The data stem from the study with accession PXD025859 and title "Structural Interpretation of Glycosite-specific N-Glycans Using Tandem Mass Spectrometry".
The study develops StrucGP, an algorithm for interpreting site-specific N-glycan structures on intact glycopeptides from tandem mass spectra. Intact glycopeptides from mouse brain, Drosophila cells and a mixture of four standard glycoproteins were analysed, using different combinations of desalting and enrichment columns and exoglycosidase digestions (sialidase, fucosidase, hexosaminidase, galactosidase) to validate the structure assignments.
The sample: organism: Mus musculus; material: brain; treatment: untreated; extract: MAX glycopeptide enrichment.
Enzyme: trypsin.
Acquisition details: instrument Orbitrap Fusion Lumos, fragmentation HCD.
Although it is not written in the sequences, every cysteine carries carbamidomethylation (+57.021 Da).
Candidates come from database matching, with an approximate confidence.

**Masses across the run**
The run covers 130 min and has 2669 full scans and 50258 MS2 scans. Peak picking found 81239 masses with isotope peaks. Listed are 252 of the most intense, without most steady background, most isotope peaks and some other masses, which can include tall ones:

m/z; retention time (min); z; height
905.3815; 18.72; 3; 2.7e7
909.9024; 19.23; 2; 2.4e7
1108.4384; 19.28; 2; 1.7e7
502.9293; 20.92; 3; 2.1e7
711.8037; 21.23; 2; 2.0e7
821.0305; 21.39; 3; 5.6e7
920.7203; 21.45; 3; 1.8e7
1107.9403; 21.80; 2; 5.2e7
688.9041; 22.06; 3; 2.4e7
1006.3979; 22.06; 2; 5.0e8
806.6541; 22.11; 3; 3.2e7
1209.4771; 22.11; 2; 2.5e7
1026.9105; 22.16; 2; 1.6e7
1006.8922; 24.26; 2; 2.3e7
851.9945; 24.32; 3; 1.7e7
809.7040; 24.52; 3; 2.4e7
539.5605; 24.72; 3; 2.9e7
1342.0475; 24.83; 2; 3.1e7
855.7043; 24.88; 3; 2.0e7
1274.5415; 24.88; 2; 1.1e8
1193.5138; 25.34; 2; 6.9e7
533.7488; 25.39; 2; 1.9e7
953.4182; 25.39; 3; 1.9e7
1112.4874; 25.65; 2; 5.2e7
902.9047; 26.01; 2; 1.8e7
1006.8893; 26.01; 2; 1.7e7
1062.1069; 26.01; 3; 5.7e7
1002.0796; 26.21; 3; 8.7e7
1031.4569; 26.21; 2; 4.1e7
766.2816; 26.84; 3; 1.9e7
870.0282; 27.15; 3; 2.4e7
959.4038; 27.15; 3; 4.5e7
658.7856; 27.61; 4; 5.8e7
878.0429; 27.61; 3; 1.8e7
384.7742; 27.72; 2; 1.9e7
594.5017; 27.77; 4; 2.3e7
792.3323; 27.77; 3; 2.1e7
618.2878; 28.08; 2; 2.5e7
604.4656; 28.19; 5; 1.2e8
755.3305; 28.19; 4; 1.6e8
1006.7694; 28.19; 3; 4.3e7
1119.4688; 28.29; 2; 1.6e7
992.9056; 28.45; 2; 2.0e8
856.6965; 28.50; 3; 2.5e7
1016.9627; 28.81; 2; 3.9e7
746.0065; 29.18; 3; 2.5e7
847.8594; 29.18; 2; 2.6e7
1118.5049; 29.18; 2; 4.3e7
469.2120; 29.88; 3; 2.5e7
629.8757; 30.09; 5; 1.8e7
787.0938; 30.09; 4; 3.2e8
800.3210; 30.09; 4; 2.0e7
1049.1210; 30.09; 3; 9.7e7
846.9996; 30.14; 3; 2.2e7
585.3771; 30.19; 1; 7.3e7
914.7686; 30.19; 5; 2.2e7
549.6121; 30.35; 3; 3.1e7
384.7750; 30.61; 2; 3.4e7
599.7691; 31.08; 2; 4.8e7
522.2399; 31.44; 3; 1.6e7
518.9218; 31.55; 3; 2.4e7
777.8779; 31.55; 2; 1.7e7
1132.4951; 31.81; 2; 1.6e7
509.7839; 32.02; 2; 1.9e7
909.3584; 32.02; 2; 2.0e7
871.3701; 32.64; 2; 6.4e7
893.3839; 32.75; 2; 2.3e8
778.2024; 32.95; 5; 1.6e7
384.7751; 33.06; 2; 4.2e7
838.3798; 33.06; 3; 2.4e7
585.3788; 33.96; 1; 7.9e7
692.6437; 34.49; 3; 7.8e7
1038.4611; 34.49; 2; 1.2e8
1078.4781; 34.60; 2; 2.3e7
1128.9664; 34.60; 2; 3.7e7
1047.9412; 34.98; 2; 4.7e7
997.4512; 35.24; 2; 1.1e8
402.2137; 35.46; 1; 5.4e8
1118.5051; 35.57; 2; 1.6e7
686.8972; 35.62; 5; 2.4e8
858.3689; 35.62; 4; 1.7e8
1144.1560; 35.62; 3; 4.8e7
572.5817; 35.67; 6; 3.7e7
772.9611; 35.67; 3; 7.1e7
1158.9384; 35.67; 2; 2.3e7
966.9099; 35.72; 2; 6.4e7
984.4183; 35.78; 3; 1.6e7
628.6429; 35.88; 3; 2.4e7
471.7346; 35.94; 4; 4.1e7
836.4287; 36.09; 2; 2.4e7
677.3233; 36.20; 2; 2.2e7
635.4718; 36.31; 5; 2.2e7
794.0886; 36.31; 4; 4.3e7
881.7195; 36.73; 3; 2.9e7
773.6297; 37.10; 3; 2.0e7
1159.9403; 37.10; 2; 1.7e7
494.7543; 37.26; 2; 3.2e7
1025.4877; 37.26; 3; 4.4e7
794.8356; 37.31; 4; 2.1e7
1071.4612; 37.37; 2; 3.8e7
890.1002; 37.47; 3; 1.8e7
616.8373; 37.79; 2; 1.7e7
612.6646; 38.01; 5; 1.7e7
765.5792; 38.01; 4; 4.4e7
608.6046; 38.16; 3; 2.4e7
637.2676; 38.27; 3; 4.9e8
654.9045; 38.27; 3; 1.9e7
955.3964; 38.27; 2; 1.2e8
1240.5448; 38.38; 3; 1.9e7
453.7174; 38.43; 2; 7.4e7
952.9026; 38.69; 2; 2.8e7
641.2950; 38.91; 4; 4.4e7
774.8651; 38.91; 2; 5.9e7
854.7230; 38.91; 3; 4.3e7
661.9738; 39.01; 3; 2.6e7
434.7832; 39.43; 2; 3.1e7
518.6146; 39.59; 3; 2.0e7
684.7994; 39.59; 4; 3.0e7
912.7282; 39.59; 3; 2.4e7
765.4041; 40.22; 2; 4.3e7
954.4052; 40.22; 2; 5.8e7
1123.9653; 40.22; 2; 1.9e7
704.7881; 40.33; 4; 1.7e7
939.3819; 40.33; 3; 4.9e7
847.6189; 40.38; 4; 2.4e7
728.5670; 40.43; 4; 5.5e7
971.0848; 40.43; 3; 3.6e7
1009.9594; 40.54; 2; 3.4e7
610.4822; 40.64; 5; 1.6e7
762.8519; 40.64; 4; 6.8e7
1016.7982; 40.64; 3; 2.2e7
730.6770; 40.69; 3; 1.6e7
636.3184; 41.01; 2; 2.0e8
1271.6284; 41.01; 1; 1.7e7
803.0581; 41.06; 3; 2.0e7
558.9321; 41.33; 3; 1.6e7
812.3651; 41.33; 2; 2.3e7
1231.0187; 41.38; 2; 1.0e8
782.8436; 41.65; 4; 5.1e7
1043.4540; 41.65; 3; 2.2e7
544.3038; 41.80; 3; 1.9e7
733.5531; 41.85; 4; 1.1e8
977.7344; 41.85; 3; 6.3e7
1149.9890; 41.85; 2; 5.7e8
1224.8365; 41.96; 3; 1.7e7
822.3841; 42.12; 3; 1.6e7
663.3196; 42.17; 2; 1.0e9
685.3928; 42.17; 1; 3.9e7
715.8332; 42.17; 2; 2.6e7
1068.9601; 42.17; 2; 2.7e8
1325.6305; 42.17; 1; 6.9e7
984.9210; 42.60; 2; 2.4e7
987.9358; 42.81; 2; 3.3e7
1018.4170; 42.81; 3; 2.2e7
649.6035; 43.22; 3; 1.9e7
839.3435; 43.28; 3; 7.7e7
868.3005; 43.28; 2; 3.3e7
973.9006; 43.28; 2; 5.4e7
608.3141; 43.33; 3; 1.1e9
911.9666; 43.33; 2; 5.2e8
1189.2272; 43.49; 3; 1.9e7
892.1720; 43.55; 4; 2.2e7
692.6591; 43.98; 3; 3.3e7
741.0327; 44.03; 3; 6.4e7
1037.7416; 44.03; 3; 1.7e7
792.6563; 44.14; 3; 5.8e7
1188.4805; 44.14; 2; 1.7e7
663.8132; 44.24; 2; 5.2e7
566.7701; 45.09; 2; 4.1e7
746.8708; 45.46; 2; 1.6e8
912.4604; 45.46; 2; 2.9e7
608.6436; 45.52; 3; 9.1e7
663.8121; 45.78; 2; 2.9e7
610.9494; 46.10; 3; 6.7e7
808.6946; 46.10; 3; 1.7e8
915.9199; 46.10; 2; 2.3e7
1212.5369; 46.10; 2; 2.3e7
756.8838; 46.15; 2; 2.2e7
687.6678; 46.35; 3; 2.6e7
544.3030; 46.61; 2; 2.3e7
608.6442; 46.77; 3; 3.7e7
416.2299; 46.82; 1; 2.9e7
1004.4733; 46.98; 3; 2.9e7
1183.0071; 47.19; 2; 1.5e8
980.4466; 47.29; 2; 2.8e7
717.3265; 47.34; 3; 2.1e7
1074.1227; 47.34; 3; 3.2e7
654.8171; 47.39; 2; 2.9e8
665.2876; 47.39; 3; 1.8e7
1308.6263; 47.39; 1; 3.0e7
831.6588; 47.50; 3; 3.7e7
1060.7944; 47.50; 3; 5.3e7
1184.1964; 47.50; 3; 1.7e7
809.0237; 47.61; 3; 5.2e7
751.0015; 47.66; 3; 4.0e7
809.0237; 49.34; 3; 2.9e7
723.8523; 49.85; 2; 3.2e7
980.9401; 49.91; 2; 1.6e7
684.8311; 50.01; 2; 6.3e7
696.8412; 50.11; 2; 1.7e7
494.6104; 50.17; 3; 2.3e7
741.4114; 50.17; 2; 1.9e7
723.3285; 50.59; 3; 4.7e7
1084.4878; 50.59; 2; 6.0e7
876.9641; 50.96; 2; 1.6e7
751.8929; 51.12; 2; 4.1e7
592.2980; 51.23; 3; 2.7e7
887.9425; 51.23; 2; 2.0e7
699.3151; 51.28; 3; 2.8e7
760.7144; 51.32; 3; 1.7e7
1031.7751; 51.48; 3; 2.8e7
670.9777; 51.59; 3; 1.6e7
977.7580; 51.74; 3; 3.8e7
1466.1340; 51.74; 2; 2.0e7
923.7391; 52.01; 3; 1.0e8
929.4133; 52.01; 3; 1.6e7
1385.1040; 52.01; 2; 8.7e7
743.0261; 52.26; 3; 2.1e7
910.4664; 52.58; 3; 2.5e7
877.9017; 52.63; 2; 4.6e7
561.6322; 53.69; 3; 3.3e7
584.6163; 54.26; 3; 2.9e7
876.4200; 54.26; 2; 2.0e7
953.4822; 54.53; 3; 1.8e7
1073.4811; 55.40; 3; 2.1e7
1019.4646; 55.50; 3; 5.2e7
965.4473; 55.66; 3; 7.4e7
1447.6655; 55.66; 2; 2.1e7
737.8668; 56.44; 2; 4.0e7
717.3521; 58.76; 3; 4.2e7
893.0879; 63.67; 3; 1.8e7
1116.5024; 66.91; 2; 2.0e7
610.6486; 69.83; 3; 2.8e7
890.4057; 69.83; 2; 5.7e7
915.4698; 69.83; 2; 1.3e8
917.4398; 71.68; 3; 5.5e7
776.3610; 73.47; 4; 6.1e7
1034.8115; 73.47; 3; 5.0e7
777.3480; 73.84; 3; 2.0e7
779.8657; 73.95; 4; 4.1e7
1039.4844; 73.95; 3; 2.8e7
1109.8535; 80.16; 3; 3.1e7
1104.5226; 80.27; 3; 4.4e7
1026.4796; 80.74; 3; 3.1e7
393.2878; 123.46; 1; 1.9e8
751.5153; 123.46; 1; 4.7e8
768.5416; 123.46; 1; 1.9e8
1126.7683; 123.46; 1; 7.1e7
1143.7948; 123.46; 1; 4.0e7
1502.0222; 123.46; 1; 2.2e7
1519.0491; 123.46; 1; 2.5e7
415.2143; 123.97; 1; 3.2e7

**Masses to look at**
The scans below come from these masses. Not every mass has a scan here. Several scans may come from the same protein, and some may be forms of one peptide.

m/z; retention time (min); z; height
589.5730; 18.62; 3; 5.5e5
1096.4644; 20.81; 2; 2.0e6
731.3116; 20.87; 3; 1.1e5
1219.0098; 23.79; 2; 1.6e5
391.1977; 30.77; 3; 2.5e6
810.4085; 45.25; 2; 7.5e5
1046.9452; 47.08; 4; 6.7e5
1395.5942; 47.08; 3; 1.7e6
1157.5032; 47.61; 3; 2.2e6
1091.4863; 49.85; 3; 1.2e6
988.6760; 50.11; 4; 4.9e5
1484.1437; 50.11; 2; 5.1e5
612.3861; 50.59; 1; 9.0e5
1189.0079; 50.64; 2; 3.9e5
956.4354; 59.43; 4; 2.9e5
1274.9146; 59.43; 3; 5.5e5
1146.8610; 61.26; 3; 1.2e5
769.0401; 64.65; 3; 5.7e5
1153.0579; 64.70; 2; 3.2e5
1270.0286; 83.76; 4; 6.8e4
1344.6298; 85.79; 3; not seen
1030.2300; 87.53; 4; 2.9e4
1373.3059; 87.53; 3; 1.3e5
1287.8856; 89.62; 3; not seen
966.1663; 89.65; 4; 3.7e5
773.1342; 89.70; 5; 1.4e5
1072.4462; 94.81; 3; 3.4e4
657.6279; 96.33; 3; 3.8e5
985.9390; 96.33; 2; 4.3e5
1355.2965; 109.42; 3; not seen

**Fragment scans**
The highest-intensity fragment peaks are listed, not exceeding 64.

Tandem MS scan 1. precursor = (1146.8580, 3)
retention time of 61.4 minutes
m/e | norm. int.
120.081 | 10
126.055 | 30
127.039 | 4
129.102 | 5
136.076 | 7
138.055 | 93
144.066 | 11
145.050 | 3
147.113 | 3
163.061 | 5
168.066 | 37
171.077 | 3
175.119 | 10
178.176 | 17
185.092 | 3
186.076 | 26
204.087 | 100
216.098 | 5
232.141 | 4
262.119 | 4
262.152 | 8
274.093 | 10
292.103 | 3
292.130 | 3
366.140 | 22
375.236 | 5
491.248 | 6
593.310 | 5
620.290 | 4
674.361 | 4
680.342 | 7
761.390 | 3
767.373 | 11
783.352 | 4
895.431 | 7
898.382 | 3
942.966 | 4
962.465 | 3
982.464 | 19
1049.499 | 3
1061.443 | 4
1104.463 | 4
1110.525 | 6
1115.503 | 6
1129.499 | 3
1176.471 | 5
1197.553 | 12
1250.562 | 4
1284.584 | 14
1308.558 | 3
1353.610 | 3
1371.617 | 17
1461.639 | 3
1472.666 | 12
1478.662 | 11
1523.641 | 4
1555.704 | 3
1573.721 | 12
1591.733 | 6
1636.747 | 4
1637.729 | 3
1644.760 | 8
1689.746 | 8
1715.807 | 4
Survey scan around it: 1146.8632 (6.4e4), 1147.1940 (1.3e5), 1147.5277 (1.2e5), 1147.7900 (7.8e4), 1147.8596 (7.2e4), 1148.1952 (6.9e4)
Best match: GSMTSLESSHSGFSQLSAATTSSSQSQSSSMISR (99%)
Protein: SEC14-like protein 1 (Sec14l1, A8Y5H7)
Ion assignments: 120.081 -> immonium F | 175.119 -> y1+ | 262.152 -> y2+ | 292.130 -> int(SGF) | 375.236 -> y3+ | 593.310 -> y5+ | 680.342 -> y6+ | 767.373 -> y7+ | 895.431 -> y8+ | 982.464 -> y9+ | 1104.463 -> b11+ | 1110.525 -> y10+ | 1197.553 -> y11+ | 1284.584 -> y12+ | 1308.558 -> b13+ | 1353.610 -> y13-H2O+ | 1371.617 -> y13+ | 1472.666 -> y14+ | 1523.641 -> b15+ | 1555.704 -> y15-H2O+ | 1573.721 -> y15+ | 1636.747 -> b16+ | 1644.760 -> y16+ | 1715.807 -> y17+

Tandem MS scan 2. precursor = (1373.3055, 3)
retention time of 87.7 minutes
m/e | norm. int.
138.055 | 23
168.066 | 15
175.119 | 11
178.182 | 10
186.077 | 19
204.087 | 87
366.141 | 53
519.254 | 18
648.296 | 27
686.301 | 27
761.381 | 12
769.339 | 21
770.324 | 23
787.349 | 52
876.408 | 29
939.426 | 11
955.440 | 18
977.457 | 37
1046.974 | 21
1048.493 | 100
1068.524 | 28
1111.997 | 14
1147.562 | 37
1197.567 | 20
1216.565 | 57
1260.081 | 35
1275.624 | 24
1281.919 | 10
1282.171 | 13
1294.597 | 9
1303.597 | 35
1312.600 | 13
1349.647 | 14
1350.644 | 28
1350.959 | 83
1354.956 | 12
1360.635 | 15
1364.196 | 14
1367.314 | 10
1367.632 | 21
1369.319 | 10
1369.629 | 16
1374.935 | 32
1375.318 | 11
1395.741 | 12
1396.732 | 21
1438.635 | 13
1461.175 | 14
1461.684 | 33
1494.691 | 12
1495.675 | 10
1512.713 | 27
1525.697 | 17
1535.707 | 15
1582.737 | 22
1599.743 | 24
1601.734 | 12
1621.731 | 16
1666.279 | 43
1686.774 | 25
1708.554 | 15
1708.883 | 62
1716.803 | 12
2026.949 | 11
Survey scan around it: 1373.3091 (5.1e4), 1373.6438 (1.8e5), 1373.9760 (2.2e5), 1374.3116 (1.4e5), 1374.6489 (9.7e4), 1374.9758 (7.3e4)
Best match: IEENAETPALEDSLSSPLESQQQCWQVATDIENTER (99%)
Protein: Regulator of G-protein signaling 7-binding protein (Rgs7bp, Q8BQP9)
Ion assignments: 175.119 -> y1+ | 519.254 -> y4+ | 648.296 -> y5+ | 686.301 -> b6+ | 761.381 -> y6+ | 769.339 -> b7-H2O+ | 770.324 -> b7-NH3+ | 787.349 -> b7+ | 876.408 -> y7+ | 939.426 -> y15++ | 955.440 -> b9+ | 977.457 -> y8+ | 1046.974 -> y17++ | 1048.493 -> y9+ | 1068.524 -> b10+ | 1147.562 -> y10+ | 1197.567 -> b11+ | 1216.565 -> y20++ | 1260.081 -> y21++ | 1275.624 -> y11+ | 1303.597 -> y22++ | 1312.600 -> b12+ | 1367.632 -> parent-NH3+++ | 1461.175 -> y25++ | 1461.684 -> y25++ isotope | 1494.691 -> b14-H2O+ | 1495.675 -> b14-NH3+ | 1512.713 -> b14+ | 1525.697 -> y26++ | 1599.743 -> b15+ | 1621.731 -> y13+ | 1666.279 -> y29++ | 1686.774 -> b16+ | 1716.803 -> y30++

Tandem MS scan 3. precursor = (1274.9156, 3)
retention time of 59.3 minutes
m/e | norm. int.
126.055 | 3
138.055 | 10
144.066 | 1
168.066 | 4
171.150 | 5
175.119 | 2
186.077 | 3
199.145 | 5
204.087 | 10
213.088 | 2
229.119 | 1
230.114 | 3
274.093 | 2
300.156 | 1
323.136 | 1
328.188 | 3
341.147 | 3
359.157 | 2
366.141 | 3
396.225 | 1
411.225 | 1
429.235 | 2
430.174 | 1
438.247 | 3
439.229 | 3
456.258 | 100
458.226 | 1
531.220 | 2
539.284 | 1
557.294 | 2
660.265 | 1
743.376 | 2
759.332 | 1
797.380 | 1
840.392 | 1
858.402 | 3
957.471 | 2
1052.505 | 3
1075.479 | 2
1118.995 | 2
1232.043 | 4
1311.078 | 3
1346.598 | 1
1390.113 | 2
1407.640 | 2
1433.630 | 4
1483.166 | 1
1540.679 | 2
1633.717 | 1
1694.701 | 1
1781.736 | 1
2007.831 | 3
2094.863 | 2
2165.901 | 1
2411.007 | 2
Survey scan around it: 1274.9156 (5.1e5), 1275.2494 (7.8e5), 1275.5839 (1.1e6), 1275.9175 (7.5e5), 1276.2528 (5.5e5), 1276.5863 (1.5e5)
Best match: VVETQWDVSSAASPESPEECARPEEPASPEDPPSR (99%)
Protein: Kelch repeat and BTB domain-containing protein 11 (Kbtbd11, Q8BNW9)
Ion assignments: 171.150 -> a2+ | 175.119 -> y1+ | 199.145 -> b2+ | 213.088 -> int(DP) | 229.119 -> int(VE) | 230.114 -> int(TQ) | 328.188 -> b3+ | 341.147 -> int(ETQ-H2O) | 359.157 -> int(ETQ) | 411.225 -> b4-H2O+ | 429.235 -> b4+ | 430.174 -> int(QWD) | 438.247 -> y4-H2O+ | 439.229 -> y4-NH3+ | 456.258 -> y4+ | 458.226 -> int(VETQ) | 531.220 -> int(TQWD) | 539.284 -> b5-H2O+ | 557.294 -> b5+ | 743.376 -> b6+ | 797.380 -> y7+ | 840.392 -> b7-H2O+ | 858.402 -> b7+ | 957.471 -> b8+ | 1052.505 -> y10+ | 1075.479 -> y19++ | 1118.995 -> y20++ | 1232.043 -> y22++ | 1311.078 -> y24++ | 1346.598 -> y25++ | 1390.113 -> y26++ | 1407.640 -> y13+ | 1433.630 -> y27++ | 1483.166 -> y28++ | 1540.679 -> y29++ | 1633.717 -> y30++

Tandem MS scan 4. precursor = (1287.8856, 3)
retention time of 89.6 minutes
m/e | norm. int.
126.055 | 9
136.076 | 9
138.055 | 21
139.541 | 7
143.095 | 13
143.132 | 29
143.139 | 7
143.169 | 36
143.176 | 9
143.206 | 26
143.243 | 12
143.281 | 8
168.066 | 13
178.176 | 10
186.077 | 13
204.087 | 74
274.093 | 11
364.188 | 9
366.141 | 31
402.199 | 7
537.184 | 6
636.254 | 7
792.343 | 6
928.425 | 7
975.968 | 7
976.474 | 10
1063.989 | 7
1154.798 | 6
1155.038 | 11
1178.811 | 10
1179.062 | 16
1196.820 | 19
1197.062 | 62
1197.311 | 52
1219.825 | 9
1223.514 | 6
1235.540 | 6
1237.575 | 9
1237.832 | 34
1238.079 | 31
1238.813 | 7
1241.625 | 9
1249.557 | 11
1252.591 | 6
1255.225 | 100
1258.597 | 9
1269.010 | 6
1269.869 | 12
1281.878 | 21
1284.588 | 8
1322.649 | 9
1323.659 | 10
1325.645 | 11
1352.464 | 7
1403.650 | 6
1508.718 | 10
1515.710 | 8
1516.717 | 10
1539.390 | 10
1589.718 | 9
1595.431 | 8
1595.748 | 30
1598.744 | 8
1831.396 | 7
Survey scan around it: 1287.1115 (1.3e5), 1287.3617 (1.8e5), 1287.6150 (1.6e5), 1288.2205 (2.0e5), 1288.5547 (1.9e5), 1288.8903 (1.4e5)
Best match: S[+79.9663]AKDSDDEEEVVHVDRDHFMDEFFEQVEEIR (30%); alternatively SAKDS[+79.9663]DDEEEVVHVDRDHFMDEFFEQVEEIR (20%)
Localization is not certain.
Protein: Syntaxin-1B (Stx1b, P61264), if the peptide is right
Ion assignments, assuming the first: 928.425 -> y14++ | 1063.989 -> y16++ | 1255.225 -> parent-H3PO4+++ | 1269.010 -> b21++ | 1281.878 -> parent-H2O+++ | 1325.645 -> y10+ | 1589.718 -> y25++

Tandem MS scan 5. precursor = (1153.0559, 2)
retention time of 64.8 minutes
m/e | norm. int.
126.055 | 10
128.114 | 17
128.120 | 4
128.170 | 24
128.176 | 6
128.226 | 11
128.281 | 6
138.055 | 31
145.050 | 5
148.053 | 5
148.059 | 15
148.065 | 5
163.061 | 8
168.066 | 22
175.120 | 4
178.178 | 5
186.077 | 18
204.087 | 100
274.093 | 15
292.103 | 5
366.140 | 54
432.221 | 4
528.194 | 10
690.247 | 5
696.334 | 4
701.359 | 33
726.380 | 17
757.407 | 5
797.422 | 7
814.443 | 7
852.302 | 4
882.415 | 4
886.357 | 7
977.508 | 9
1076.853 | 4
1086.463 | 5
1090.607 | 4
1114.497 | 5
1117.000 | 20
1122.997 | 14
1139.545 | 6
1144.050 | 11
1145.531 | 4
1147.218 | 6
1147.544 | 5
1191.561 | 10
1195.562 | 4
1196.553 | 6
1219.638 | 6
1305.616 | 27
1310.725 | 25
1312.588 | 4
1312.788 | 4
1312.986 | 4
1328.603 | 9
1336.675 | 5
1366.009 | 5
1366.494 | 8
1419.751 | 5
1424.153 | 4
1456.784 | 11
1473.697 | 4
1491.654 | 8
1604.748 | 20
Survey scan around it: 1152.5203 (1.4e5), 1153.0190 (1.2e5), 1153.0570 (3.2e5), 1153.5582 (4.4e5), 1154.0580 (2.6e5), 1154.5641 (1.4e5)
Best match: HSSATESADSIEIYIPEAQTR (90%)
Protein: Disks large-associated protein 3 (Dlgap3, Q6PFD5)
Ion assignments: 175.120 -> y1+ | 701.359 -> y6+ | 797.422 -> y7-NH3+ | 814.443 -> y7+ | 886.357 -> b9+ | 977.508 -> y8+ | 1086.463 -> b11+ | 1144.050 -> parent-H2O++ | 1219.638 -> y10+ | 1328.603 -> b13+ | 1419.751 -> y12+ | 1491.654 -> b14+ | 1604.748 -> b15+

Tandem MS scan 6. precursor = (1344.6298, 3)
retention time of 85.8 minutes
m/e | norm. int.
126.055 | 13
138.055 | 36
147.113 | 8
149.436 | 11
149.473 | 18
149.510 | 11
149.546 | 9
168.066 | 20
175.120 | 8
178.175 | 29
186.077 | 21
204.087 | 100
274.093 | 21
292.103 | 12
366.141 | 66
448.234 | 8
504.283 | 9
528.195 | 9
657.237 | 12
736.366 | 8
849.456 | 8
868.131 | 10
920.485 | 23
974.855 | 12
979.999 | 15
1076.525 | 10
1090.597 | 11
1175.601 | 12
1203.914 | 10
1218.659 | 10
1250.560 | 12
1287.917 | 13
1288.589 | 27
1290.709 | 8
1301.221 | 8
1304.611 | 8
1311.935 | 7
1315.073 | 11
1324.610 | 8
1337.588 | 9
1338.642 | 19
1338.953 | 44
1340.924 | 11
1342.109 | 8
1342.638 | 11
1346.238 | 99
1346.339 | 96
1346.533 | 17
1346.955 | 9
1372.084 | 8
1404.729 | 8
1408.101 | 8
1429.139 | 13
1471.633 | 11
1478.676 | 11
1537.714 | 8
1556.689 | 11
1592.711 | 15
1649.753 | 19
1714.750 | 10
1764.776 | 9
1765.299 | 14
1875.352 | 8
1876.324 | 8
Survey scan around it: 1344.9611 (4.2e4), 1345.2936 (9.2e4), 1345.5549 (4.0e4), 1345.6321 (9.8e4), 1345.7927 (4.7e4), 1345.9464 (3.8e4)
Best match: QSPHMNGPSSEPEAAFLSGMAKDLDDGSASPDSLQATASK (60%)
Protein: non-specific serine/threonine protein kinase (WNK1, A0A8V0YF83, Gallus gallus), if the peptide is right
Ion assignments: 147.113 -> y1+ | 920.485 -> y9+ | 1175.601 -> y12+ | 1338.642 -> parent-H2O+++ | 1338.953 -> parent-NH3+++ | 1429.139 -> b28++ | 1556.689 -> b31++

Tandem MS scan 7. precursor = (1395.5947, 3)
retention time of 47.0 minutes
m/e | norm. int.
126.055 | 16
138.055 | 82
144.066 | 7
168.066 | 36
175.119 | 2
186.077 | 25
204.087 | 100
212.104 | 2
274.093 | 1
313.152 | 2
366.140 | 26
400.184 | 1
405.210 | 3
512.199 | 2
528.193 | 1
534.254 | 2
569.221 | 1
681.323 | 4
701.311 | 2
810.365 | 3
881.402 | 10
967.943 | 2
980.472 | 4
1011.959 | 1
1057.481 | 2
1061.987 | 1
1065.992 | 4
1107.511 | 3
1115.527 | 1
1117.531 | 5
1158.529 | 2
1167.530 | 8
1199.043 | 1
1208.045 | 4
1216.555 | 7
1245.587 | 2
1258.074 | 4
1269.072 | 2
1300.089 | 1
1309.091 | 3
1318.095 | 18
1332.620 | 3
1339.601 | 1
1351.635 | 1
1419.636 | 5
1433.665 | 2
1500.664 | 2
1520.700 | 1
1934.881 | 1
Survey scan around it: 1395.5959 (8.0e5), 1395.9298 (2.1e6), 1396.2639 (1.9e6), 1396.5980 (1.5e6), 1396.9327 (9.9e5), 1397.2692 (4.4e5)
Best match: SDVPNTSPNSTSQHVAEFETER with an N-glycan of about 1753 Da, composition not settled (90%)
Protein: Receptor-type tyrosine-protein phosphatase zeta (Ptprz1, B9EKR1)
Ion assignments: 138.055 -> HexNAc fragment | 144.066 -> HexNAc fragment | 168.066 -> HexNAc-2H2O | 175.119 -> y1+ | 186.077 -> HexNAc-H2O | 204.087 -> HexNAc | 212.104 -> int(PN) | 313.152 -> int(PNT) | 366.140 -> HexHexNAc | 400.184 -> int(PNTS) | 405.210 -> y3+ | 512.199 -> HexHexNAcFuc | 528.193 -> Hex2HexNAc | 534.254 -> y4+ | 681.323 -> y5+ | 701.311 -> b7+ | 810.365 -> y6+ | 881.402 -> y7+ | 980.472 -> y8+ | 1057.481 -> y19-NH3++ | 1065.992 -> y19++ | 1115.527 -> y20++ | 1117.531 -> y9+ | 1216.555 -> Y0++ | 1245.587 -> y10+ | 1318.095 -> Y1++ | 1332.620 -> y11+ | 1419.636 -> Y2++ | 1433.665 -> y12+ | 1500.664 -> Y3++ | 1520.700 -> y13+

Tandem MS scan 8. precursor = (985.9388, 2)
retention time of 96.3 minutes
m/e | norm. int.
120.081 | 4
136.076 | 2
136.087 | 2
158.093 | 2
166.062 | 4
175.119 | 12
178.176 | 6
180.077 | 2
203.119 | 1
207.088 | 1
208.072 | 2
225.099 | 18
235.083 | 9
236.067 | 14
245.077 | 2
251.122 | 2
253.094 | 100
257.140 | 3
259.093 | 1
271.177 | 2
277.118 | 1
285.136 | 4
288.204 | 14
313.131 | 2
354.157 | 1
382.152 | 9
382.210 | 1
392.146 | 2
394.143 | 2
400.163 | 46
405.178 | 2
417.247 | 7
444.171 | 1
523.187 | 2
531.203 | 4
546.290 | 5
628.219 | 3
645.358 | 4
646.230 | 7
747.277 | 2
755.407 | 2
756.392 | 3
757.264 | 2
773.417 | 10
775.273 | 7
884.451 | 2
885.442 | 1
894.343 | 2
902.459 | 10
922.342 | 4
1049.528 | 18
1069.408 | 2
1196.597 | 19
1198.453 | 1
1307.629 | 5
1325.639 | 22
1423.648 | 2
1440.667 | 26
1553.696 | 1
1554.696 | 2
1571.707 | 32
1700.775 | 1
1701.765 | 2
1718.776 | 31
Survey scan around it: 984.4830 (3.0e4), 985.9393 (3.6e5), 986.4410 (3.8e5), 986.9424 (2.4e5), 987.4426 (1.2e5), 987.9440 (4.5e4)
Best match: DHFMDEFFEQVEEIR (99%)
Protein: Syntaxin-1B (Stx1b, P61264)
Ion assignments: 120.081 -> immonium F | 158.093 -> y1-NH3+ | 175.119 -> y1+ | 225.099 -> a2+ | 235.083 -> b2-H2O+ | 245.077 -> int(DE) | 253.094 -> b2+ | 257.140 -> int(HF-CO) | 259.093 -> int(EE) | 271.177 -> y2-NH3+ | 277.118 -> int(EF) | 285.136 -> int(HF) | 288.204 -> y2+ | 382.152 -> b3-H2O+ | 392.146 -> int(DEF) | 394.143 -> int(FMD) | 400.163 -> b3+ | 405.178 -> int(FEQ) | 417.247 -> y3+ | 523.187 -> int(FMDE) | 531.203 -> b4+ | 546.290 -> y4+ | 628.219 -> b5-H2O+ | 645.358 -> y5+ | 646.230 -> b5+ | 747.277 -> a6+ | 755.407 -> y6-H2O+ | 756.392 -> y6-NH3+ | 757.264 -> b6-H2O+ | 773.417 -> y6+ | 775.273 -> b6+ | 884.451 -> y7-H2O+ | 894.343 -> a7+ | 902.459 -> y7+ | 922.342 -> b7+ | 1049.528 -> y8+ | 1069.408 -> b8+ | 1196.597 -> y9+ | 1198.453 -> b9+ | 1307.629 -> y10-H2O+ | 1325.639 -> y10+ | 1423.648 -> y11-NH3+ | 1440.667 -> y11+ | 1553.696 -> y12-H2O+ | 1554.696 -> y12-H2O+ isotope | 1571.707 -> y12+ | 1700.775 -> y13-H2O+ | 1701.765 -> y13-H2O+ isotope | 1718.776 -> y13+

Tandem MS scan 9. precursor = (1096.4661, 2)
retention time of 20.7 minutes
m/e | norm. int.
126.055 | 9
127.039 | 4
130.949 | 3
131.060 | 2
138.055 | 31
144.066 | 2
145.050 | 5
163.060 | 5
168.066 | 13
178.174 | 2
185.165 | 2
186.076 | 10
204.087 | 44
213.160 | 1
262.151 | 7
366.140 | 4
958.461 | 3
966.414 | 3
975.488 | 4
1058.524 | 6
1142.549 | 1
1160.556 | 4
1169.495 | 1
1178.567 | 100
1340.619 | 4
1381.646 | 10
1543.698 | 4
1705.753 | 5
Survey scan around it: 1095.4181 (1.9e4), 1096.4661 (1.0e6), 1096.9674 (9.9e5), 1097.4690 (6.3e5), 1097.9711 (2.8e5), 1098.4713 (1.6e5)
Best match: VLSAGGNDSR plus an N-glycan near 1216 Da; its composition is open (90%)
Protein: Protein sidekick-2 (Sdk2, Q6V4S5)
Ion assignments: 138.055 -> HexNAc fragment | 144.066 -> HexNAc fragment | 168.066 -> HexNAc-2H2O | 185.165 -> a2+ | 186.076 -> HexNAc-H2O | 204.087 -> HexNAc | 213.160 -> b2+ | 262.151 -> y2+ | 366.140 -> HexHexNAc | 975.488 -> Y0+ | 1178.567 -> Y1+ | 1381.646 -> Y2+ | 1543.698 -> Y3+ | 1705.753 -> Y4+

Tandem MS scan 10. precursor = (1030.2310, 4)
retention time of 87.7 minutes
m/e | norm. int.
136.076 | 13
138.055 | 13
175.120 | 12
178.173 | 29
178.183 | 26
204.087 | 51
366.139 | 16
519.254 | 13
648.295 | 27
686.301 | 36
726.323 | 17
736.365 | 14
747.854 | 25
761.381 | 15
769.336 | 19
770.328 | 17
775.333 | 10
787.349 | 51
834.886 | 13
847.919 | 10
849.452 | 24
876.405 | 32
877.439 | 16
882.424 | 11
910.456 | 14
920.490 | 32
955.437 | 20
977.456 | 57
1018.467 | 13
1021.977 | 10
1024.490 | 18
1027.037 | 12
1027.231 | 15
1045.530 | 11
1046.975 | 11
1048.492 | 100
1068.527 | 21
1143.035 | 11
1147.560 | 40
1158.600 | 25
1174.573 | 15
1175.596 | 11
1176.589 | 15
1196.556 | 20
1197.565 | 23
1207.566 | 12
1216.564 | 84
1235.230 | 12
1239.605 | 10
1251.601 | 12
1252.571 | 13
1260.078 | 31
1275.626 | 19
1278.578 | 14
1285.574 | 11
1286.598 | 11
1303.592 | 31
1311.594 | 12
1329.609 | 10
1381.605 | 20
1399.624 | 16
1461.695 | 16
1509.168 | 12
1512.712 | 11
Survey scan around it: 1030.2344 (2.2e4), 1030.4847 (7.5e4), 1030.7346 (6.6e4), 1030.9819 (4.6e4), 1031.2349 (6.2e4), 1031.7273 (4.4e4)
Same neutral mass as scan 2, at another charge and at about the same time. Shared peaks include scan 2's y8+, y9+, y10+, y11+, y17++, y20++, y21++ and y22++.
Best match: IEENAETPALEDSLSSPLESQQQCWQVATDIENTER (99%)
Protein: Regulator of G-protein signaling 7-binding protein (Rgs7bp, Q8BQP9)
Ion assignments: 175.120 -> y1+ | 519.254 -> y4+ | 648.295 -> y5+ | 686.301 -> b6+ | 761.381 -> y6+ | 769.336 -> b7-H2O+ | 770.328 -> b7-NH3+ | 787.349 -> b7+ | 876.405 -> y7+ | 955.437 -> b9+ | 977.456 -> y8+ | 1046.975 -> y17++ | 1048.492 -> y9+ | 1068.527 -> b10+ | 1147.560 -> y10+ | 1197.565 -> b11+ | 1207.566 -> y20-H2O++ | 1216.564 -> y20++ | 1260.078 -> y21++ | 1275.626 -> y11+ | 1303.592 -> y22++ | 1381.605 -> b13-H2O+ | 1399.624 -> b13+ | 1461.695 -> y12+ | 1512.712 -> b14+

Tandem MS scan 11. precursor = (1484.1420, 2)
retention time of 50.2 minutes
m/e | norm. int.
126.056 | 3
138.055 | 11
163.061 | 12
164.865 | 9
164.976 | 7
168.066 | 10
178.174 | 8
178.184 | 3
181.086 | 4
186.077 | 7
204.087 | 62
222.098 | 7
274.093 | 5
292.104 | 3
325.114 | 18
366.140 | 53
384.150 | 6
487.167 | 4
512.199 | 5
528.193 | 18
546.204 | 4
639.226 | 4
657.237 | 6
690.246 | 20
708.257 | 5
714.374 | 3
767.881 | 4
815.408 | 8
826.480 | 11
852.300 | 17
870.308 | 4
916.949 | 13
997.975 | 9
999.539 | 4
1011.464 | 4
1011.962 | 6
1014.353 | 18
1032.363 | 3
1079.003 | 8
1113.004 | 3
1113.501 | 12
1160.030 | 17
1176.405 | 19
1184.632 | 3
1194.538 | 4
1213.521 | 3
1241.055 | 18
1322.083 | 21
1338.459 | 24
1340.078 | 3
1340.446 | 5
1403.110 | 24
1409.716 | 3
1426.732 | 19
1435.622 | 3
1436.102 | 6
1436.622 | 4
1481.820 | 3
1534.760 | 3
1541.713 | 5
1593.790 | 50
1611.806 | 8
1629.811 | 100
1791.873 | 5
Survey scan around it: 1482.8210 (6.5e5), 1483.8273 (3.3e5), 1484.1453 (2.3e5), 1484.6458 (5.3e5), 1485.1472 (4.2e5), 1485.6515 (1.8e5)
Best match: unknown

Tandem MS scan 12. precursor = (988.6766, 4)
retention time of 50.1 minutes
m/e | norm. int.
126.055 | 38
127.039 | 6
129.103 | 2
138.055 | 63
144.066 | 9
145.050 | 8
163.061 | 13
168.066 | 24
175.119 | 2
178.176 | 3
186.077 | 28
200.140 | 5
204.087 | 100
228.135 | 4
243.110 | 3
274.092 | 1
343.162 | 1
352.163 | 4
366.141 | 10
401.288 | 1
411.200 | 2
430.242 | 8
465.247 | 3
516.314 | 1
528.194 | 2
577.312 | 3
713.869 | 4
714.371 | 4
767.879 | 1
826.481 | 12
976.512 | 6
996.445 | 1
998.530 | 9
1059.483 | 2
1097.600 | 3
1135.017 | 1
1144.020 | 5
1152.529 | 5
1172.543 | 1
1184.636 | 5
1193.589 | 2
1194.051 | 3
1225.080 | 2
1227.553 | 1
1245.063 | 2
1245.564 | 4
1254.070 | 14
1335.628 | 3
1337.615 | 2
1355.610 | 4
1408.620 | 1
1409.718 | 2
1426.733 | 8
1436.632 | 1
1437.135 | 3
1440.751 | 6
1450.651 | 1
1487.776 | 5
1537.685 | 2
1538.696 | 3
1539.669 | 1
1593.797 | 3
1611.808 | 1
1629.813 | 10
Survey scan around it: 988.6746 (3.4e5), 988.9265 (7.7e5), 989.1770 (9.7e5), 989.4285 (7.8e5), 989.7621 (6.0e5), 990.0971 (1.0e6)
Best match: NQSVGDPNVDLIR carrying about 2524 Da of N-glycan of unsettled composition, taking the precursor as the M+1 isotope peak (90%)
Protein: Lysosome membrane protein 2 (Scarb2, O35114)
Ion assignments: 138.055 -> HexNAc fragment | 144.066 -> HexNAc fragment | 168.066 -> HexNAc-2H2O | 175.119 -> y1+ | 186.077 -> HexNAc-H2O | 204.087 -> HexNAc | 243.110 -> b2+ | 366.141 -> HexHexNAc | 401.288 -> y3+ | 411.200 -> b4-H2O+ | 516.314 -> y4+ | 528.194 -> Hex2HexNAc | 713.869 -> Y0++ | 714.371 -> Y0++ isotope | 826.481 -> y7+ | 998.530 -> y9+ | 1097.600 -> y10+ | 1184.636 -> y11+ | 1426.733 -> Y0+ | 1629.813 -> Y1+

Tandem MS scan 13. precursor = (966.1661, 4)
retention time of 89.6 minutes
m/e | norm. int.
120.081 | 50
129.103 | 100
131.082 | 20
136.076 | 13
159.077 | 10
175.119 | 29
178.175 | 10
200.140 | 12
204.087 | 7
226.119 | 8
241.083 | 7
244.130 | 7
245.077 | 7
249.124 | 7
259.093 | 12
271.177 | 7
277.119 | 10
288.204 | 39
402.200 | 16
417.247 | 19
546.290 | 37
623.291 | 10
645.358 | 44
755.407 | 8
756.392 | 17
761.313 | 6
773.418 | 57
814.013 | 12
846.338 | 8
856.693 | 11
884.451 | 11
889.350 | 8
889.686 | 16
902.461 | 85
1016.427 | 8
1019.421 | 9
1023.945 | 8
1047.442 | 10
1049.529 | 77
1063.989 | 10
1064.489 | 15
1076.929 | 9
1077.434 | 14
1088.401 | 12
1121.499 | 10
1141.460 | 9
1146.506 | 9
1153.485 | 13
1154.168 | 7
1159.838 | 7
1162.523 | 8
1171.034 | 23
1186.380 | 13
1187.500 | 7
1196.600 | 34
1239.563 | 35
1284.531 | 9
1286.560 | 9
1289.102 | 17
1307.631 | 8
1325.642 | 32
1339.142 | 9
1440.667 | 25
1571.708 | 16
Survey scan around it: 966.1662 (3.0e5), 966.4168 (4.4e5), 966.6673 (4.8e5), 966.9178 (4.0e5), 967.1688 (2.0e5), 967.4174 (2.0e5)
Compared with scan 8, this peptide measures about 1890.77 Da heavier. Shared peaks include that scan's y5+, y6+, y7+, y8+, y9+, y10+, y11+ and y12+.
Best match: SAKDS[+79.9663]DDEEEVVHVDRDHFMDEFFEQVEEIR (90%)
Protein: Syntaxin-1B (Stx1b, P61264)
Ion assignments: 120.081 -> immonium F | 131.082 -> a2+ | 159.077 -> b2+ | 175.119 -> y1+ | 200.140 -> int(AK) | 241.083 -> int(EE-H2O) | 244.130 -> int(KD) | 245.077 -> int(DE) | 249.124 -> int(EF-CO) | 259.093 -> int(EE) | 271.177 -> y2-NH3+ | 277.119 -> int(EF) | 288.204 -> y2+ | 402.200 -> b4+ | 417.247 -> y3+ | 546.290 -> y4+ | 645.358 -> y5+ | 755.407 -> y6-H2O+ | 756.392 -> y6-NH3+ | 773.418 -> y6+ | 846.338 -> b21+++ | 884.451 -> y7-H2O+ | 889.350 -> b22+++ | 889.686 -> b22+++ isotope | 902.461 -> y7+ | 1049.529 -> y8+ | 1063.989 -> y16++ | 1064.489 -> y16++ isotope | 1088.401 -> b10-H3PO4+ | 1121.499 -> y17++ | 1162.523 -> y18-NH3++ | 1171.034 -> y18++ | 1186.380 -> b10+ | 1196.600 -> y9+ | 1239.563 -> y19++ | 1284.531 -> b22-H3PO4++ | 1289.102 -> y20++ | 1307.631 -> y10-H2O+ | 1325.642 -> y10+ | 1440.667 -> y11+ | 1571.708 -> y12+

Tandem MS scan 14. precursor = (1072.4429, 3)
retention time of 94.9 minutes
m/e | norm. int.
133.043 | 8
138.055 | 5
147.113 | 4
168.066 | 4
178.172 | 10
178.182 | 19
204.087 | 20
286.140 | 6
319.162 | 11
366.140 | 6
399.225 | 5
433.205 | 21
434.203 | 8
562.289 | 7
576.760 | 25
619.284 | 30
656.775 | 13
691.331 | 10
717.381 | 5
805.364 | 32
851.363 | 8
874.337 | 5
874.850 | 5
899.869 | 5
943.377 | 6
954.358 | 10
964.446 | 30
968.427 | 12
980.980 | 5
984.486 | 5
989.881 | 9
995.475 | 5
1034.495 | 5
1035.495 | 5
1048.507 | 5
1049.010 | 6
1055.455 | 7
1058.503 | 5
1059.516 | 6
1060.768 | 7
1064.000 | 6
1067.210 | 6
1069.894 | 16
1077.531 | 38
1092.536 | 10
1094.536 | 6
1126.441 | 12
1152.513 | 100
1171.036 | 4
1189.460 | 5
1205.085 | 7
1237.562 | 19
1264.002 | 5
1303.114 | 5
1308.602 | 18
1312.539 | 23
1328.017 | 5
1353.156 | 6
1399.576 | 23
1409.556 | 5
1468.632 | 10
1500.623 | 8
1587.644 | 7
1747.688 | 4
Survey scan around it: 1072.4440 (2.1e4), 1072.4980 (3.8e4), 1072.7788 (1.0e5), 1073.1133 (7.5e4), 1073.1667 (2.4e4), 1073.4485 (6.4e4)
Best match: LDGLYECILCACCSTSCPSYWWNGDK (99%)
Protein: Succinate dehydrogenase [ubiquinone] iron-sulfur subunit, mitochondrial (Sdhb, Q9CQA3)
Ion assignments: 133.043 -> immonium C(cam) | 147.113 -> y1+ | 286.140 -> b3+ | 319.162 -> y3+ | 399.225 -> b4+ | 433.205 -> y4+ | 562.289 -> b5+ | 576.760 -> y9++ | 619.284 -> y5+ | 656.775 -> y10++ | 691.331 -> b6+ | 805.364 -> y6+ | 851.363 -> b7+ | 954.358 -> y15++ | 964.446 -> b8+ | 968.427 -> y7+ | 989.881 -> y16++ | 1055.455 -> y8+ | 1059.516 -> b9-H2O+ | 1069.894 -> y17++ | 1077.531 -> b9+ | 1126.441 -> y18++ | 1152.513 -> y9+ | 1237.562 -> b10+ | 1308.602 -> b11+ | 1312.539 -> y10+ | 1399.576 -> y11+ | 1468.632 -> b12+ | 1500.623 -> y12+ | 1587.644 -> y13+ | 1747.688 -> y14+

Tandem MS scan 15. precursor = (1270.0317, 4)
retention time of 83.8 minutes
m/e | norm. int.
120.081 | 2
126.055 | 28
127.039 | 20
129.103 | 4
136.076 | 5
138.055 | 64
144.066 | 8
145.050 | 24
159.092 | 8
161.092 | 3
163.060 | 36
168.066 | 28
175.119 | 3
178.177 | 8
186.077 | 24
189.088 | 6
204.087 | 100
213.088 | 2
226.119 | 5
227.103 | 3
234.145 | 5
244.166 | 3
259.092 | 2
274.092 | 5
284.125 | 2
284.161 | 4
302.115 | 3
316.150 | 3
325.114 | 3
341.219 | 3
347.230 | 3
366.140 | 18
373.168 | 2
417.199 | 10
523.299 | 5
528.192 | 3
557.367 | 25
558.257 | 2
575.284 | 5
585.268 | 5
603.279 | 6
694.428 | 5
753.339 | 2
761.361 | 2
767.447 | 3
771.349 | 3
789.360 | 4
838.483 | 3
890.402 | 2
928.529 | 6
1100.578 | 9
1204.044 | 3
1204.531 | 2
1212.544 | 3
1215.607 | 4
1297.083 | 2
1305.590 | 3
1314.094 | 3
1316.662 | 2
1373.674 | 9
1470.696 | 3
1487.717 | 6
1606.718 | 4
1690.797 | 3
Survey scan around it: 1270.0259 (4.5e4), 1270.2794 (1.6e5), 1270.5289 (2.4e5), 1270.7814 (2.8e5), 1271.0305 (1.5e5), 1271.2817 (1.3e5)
Best match: unknown

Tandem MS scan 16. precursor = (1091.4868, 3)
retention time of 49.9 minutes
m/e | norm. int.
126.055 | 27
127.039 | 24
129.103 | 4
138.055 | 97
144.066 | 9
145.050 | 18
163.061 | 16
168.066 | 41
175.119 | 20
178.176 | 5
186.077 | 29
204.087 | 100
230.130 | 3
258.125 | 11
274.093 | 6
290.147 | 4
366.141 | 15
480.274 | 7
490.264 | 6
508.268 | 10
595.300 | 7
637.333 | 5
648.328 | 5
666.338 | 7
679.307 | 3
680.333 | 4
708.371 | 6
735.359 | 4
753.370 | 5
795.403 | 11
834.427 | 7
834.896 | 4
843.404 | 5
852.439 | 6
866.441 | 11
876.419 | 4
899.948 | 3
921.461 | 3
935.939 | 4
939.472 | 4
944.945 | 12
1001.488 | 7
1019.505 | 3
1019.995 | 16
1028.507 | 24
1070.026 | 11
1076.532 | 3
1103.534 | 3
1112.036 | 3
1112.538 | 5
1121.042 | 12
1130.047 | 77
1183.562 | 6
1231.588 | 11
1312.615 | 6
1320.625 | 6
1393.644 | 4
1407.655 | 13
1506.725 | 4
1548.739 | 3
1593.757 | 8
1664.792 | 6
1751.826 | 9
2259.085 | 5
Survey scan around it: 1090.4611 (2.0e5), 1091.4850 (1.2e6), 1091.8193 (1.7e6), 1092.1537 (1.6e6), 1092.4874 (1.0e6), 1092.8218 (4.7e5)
Best match: WALHSASVSHNASAFTVDR with an N-glycan of about 1216 Da, composition not settled (90%)
Protein: Protein sidekick-2 (Sdk2, Q6V4S5)
Ion assignments: 138.055 -> HexNAc fragment | 144.066 -> HexNAc fragment | 168.066 -> HexNAc-2H2O | 175.119 -> y1+ | 186.077 -> HexNAc-H2O | 204.087 -> HexNAc | 230.130 -> a2+ | 258.125 -> b2+ | 290.147 -> y2+ | 366.141 -> HexHexNAc | 480.274 -> a4+ | 490.264 -> y4+ | 508.268 -> b4+ | 595.300 -> b5+ | 637.333 -> y5+ | 648.328 -> b6-H2O+ | 666.338 -> b6+ | 708.371 -> y6+ | 735.359 -> b7-H2O+ | 753.370 -> b7+ | 795.403 -> y7+ | 834.427 -> b8-H2O+ | 834.896 -> y16-NH3++ | 843.404 -> y16++ | 852.439 -> b8+ | 866.441 -> y8+ | 899.948 -> y17++ | 921.461 -> b9-H2O+ | 939.472 -> b9+ | 1028.507 -> Y0++ | 1076.532 -> b10+ | 1130.047 -> Y1++ | 1231.588 -> Y2++ | 1312.615 -> Y3++ | 1393.644 -> Y4++ | 1548.739 -> y15+ | 2259.085 -> Y1+

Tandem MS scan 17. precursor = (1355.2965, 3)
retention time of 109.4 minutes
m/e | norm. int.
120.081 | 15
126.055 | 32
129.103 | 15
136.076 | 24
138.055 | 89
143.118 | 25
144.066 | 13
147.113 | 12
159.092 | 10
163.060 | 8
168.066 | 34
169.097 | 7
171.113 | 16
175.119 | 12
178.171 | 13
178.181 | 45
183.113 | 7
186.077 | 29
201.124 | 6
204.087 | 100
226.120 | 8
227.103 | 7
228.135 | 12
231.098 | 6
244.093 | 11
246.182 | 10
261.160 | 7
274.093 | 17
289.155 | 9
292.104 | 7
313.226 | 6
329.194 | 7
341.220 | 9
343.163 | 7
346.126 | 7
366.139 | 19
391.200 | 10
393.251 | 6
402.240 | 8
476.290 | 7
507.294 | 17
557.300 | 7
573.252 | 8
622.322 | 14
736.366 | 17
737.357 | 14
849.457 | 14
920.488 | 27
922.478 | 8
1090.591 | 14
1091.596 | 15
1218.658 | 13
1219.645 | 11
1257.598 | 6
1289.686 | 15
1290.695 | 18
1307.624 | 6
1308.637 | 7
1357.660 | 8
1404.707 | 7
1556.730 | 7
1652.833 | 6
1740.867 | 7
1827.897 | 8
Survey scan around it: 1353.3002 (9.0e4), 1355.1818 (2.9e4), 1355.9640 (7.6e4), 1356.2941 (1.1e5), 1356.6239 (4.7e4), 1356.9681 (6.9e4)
Best match: no confident match

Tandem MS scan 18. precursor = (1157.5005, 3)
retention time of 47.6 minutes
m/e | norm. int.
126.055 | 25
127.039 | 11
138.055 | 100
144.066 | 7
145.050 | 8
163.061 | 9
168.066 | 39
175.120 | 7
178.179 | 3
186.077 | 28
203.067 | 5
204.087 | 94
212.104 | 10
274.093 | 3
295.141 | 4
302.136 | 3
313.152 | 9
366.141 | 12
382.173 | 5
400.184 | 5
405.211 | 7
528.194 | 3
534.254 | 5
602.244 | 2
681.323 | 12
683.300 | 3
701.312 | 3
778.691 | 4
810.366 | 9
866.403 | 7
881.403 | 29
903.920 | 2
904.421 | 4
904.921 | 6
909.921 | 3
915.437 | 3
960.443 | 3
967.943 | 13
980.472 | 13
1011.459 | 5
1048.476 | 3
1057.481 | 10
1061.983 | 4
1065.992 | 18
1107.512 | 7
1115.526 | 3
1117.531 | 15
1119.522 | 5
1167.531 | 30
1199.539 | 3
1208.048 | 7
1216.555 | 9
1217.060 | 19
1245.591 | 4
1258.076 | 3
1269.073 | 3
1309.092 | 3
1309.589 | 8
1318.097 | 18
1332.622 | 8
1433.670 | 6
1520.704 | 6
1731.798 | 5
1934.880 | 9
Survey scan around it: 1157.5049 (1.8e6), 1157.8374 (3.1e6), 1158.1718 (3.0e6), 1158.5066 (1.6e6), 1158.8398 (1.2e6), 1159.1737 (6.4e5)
Best match: SDVPNTSPNSTSQHVAEFETER with an N-glycan of about 1038 Da, composition not settled (90%)
Protein: Receptor-type tyrosine-protein phosphatase zeta (Ptprz1, B9EKR1)
Ion assignments: 138.055 -> HexNAc fragment | 144.066 -> HexNAc fragment | 168.066 -> HexNAc-2H2O | 175.120 -> y1+ | 186.077 -> HexNAc-H2O | 203.067 -> b2+ | 204.087 -> HexNAc | 212.104 -> int(PN) | 295.141 -> int(PNT-H2O) | 302.136 -> b3+ | 313.152 -> int(PNT) | 366.141 -> HexHexNAc | 400.184 -> int(PNTS) | 405.211 -> y3+ | 528.194 -> Hex2HexNAc | 534.254 -> y4+ | 681.323 -> y5+ | 683.300 -> b7-H2O+ | 701.312 -> b7+ | 810.366 -> y6+ | 866.403 -> y15++ | 881.403 -> y7+ | 909.921 -> y16++ | 960.443 -> y17++ | 980.472 -> y8+ | 1057.481 -> y19-NH3++ | 1065.992 -> y19++ | 1115.526 -> y20++ | 1117.531 -> y9+ | 1216.555 -> Y0++ | 1217.060 -> Y0++ isotope | 1245.591 -> y10+ | 1318.097 -> Y1++ | 1332.622 -> y11+ | 1433.670 -> y12+ | 1520.704 -> y13+ | 1731.798 -> y15+

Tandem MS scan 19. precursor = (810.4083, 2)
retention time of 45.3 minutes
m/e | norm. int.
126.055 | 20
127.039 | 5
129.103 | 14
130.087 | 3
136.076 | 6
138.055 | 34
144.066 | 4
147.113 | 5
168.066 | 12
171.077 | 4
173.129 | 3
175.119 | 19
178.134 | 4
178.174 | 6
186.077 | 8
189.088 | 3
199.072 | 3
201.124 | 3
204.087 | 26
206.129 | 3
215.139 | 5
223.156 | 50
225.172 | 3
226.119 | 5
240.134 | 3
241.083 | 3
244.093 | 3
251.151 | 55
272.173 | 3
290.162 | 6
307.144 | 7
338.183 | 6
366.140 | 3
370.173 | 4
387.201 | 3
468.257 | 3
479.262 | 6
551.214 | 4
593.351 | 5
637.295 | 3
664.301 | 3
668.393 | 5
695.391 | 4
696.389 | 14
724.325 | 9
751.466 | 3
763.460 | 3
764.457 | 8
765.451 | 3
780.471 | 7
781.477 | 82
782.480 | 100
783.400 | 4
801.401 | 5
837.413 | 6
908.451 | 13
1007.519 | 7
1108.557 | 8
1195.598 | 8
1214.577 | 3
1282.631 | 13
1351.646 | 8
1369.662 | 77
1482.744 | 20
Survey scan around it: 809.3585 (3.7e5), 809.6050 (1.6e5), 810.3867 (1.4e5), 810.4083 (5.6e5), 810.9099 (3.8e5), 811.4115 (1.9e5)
Best match: HLSSSTVAISYSPDR (99%)
Protein: MAP7 domain-containing protein 2 (Map7d2, A2AG50)
Ion assignments: 136.076 -> immonium Y | 171.077 -> int(ST-H2O) | 173.129 -> int(LS-CO) | 175.119 -> y1+ | 189.088 -> int(ST) | 201.124 -> int(LS) | 223.156 -> a2+ | 251.151 -> b2+ | 338.183 -> b3+ | 370.173 -> y3-NH3+ | 387.201 -> y3+ | 637.295 -> y5+ | 724.325 -> y6+ | 783.400 -> b8+ | 801.401 -> parent-H2O++ | 837.413 -> y7+ | 908.451 -> y8+ | 1007.519 -> y9+ | 1108.557 -> y10+ | 1195.598 -> y11+ | 1282.631 -> y12+ | 1351.646 -> y13-H2O+ | 1369.662 -> y13+ | 1482.744 -> y14+

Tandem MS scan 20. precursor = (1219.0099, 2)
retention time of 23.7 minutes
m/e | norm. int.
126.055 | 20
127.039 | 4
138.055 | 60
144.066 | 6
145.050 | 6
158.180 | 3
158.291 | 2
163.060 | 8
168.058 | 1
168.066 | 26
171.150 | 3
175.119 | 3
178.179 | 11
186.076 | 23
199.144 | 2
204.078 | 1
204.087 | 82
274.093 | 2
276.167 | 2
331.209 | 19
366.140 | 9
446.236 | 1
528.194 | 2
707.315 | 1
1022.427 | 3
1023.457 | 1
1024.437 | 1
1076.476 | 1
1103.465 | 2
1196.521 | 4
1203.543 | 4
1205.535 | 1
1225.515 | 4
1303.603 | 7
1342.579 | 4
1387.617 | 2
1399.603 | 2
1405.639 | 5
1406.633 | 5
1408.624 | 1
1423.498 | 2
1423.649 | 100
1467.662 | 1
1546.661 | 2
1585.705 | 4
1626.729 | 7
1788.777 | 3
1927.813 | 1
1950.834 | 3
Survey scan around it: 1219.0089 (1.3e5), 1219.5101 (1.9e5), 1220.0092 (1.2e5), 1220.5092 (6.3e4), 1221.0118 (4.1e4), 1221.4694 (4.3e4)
Best match: VVSNNCTDGVR with an N-glycan of about 1216 Da, composition not settled (90%)
Protein: VPS10 domain-containing receptor SorCS1 (Sorcs1, Q9JLC4)
Ion assignments: 138.055 -> HexNAc fragment | 144.066 -> HexNAc fragment | 168.066 -> HexNAc-2H2O | 171.150 -> a2+ | 175.119 -> y1+ | 186.076 -> HexNAc-H2O | 199.144 -> b2+ | 204.087 -> HexNAc | 331.209 -> y3+ | 366.140 -> HexHexNAc | 446.236 -> y4+ | 528.194 -> Hex2HexNAc | 707.315 -> y6+ | 1022.427 -> y9+ | 1423.649 -> Y1+ | 1626.729 -> Y2+ | 1788.777 -> Y3+ | 1950.834 -> Y4+

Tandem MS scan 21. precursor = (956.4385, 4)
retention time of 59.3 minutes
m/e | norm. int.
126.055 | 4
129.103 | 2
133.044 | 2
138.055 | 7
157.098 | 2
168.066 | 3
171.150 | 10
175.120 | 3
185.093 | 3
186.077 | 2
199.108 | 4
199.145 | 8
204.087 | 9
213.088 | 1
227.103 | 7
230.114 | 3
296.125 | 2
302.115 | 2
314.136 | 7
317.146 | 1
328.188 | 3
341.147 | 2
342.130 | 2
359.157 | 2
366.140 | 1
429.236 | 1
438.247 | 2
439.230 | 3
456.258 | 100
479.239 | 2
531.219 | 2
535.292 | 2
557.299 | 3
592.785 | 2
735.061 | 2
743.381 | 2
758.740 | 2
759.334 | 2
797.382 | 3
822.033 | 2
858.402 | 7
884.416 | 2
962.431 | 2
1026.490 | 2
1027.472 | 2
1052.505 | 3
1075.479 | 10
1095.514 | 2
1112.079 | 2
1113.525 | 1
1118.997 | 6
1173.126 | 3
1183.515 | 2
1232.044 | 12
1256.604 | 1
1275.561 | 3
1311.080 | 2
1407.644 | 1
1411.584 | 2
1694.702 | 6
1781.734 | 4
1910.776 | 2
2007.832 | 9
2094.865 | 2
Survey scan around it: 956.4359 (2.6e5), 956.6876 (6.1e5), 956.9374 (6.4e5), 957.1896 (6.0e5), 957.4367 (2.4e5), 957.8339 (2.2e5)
The same neutral mass as scan 3, at another charge and at about the same time. The peaks in common include that scan's y4+, y7+, y10+, y13+, y19++, y20++, y22++ and y24++.
Best match: VVETQWDVSSAASPESPEECARPEEPASPEDPPSR (99%)
Protein: Kelch repeat and BTB domain-containing protein 11 (Kbtbd11, Q8BNW9)
Ion assignments: 133.044 -> immonium C(cam) | 157.098 -> int(SP-CO) | 171.150 -> a2+ | 175.120 -> y1+ | 185.093 -> int(SP) | 199.108 -> int(PE-CO) | 199.145 -> b2+ | 213.088 -> int(DP) | 227.103 -> int(PE) | 230.114 -> int(TQ) | 296.125 -> int(SPE-H2O) | 302.115 -> int(WD) | 314.136 -> int(SPE) | 317.146 -> int(SSAA) | 328.188 -> b3+ | 341.147 -> int(ETQ-H2O) | 342.130 -> int(PED) | 359.157 -> int(ETQ) | 429.236 -> b4+ | 438.247 -> y4-H2O+ | 439.230 -> y4-NH3+ | 456.258 -> y4+ | 531.219 -> int(TQWD) | 557.299 -> b5+ | 743.381 -> b6+ | 797.382 -> y7+ | 858.402 -> b7+ | 884.416 -> y8+ | 962.431 -> y17++ | 1026.490 -> b9-H2O+ | 1052.505 -> y10+ | 1075.479 -> y19++ | 1113.525 -> b10-H2O+ | 1118.997 -> y20++ | 1183.515 -> y21++ | 1232.044 -> y22++ | 1275.561 -> y23++ | 1311.080 -> y24++ | 1407.644 -> y13+

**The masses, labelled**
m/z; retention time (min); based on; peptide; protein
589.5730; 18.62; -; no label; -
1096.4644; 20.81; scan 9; VLSAGGNDSR with an N-glycan of about 1216 Da, composition not settled; Sdk2
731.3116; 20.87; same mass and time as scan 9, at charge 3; VLSAGGNDSR with an N-glycan of about 1216 Da, composition not settled; Sdk2
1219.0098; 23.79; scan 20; VVSNNCTDGVR plus an N-glycan near 1216 Da; its composition is open; Sorcs1
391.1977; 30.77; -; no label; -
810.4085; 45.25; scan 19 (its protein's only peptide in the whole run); HLSSSTVAISYSPDR; Map7d2 (rests on one peptide)
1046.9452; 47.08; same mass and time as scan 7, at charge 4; SDVPNTSPNSTSQHVAEFETER, glycosylated (about 1753 Da of glycan, composition uncertain); Ptprz1
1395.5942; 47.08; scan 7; SDVPNTSPNSTSQHVAEFETER with an N-glycan of about 1753 Da, composition not settled; Ptprz1
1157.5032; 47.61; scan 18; SDVPNTSPNSTSQHVAEFETER plus an N-glycan near 1038 Da; its composition is open; Ptprz1
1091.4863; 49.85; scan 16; WALHSASVSHNASAFTVDR carrying about 1216 Da of N-glycan of unsettled composition; Sdk2
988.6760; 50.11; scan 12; NQSVGDPNVDLIR carrying about 2524 Da of N-glycan of unsettled composition, taking the precursor as the M+1 isotope peak; Scarb2
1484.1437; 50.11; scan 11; no label; -
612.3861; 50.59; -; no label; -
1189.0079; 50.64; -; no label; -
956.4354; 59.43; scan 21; VVETQWDVSSAASPESPEECARPEEPASPEDPPSR; Kbtbd11
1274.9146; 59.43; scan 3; VVETQWDVSSAASPESPEECARPEEPASPEDPPSR; Kbtbd11
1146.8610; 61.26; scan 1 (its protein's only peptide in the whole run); GSMTSLESSHSGFSQLSAATTSSSQSQSSSMISR; Sec14l1 (rests on one peptide)
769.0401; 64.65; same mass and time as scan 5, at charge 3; HSSATESADSIEIYIPEAQTR; Dlgap3
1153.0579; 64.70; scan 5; HSSATESADSIEIYIPEAQTR; Dlgap3
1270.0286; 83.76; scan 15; no label; -
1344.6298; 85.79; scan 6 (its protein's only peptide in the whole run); QSPHMNGPSSEPEAAFLSGMAKDLDDGSASPDSLQATASK (uncertain); WNK1, if the peptide is right (rests on one peptide)
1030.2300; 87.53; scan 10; IEENAETPALEDSLSSPLESQQQCWQVATDIENTER; Rgs7bp
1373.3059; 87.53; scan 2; IEENAETPALEDSLSSPLESQQQCWQVATDIENTER; Rgs7bp
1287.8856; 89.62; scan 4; S[+79.9663]AKDSDDEEEVVHVDRDHFMDEFFEQVEEIR (only a guess); Stx1b, if the peptide is right
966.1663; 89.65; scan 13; SAKDS[+79.9663]DDEEEVVHVDRDHFMDEFFEQVEEIR; Stx1b
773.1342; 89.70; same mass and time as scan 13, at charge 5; SAKDS[+79.9663]DDEEEVVHVDRDHFMDEFFEQVEEIR; Stx1b
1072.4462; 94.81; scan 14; LDGLYECILCACCSTSCPSYWWNGDK; Sdhb
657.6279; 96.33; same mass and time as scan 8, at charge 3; DHFMDEFFEQVEEIR; Stx1b
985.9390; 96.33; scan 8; DHFMDEFFEQVEEIR; Stx1b
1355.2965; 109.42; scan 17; no label; -

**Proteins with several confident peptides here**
- Scans 8 and 13: 2 peptides of Syntaxin-1B (Stx1b, P61264). These scans cover residues 10-40 of its 288 residues. Scan 4 may belong here too.
- Scans 9 and 16: 2 peptides of Protein sidekick-2 (Sdk2, Q6V4S5). These scans cover residues 575-584 and 1451-1469 of its 2176 residues.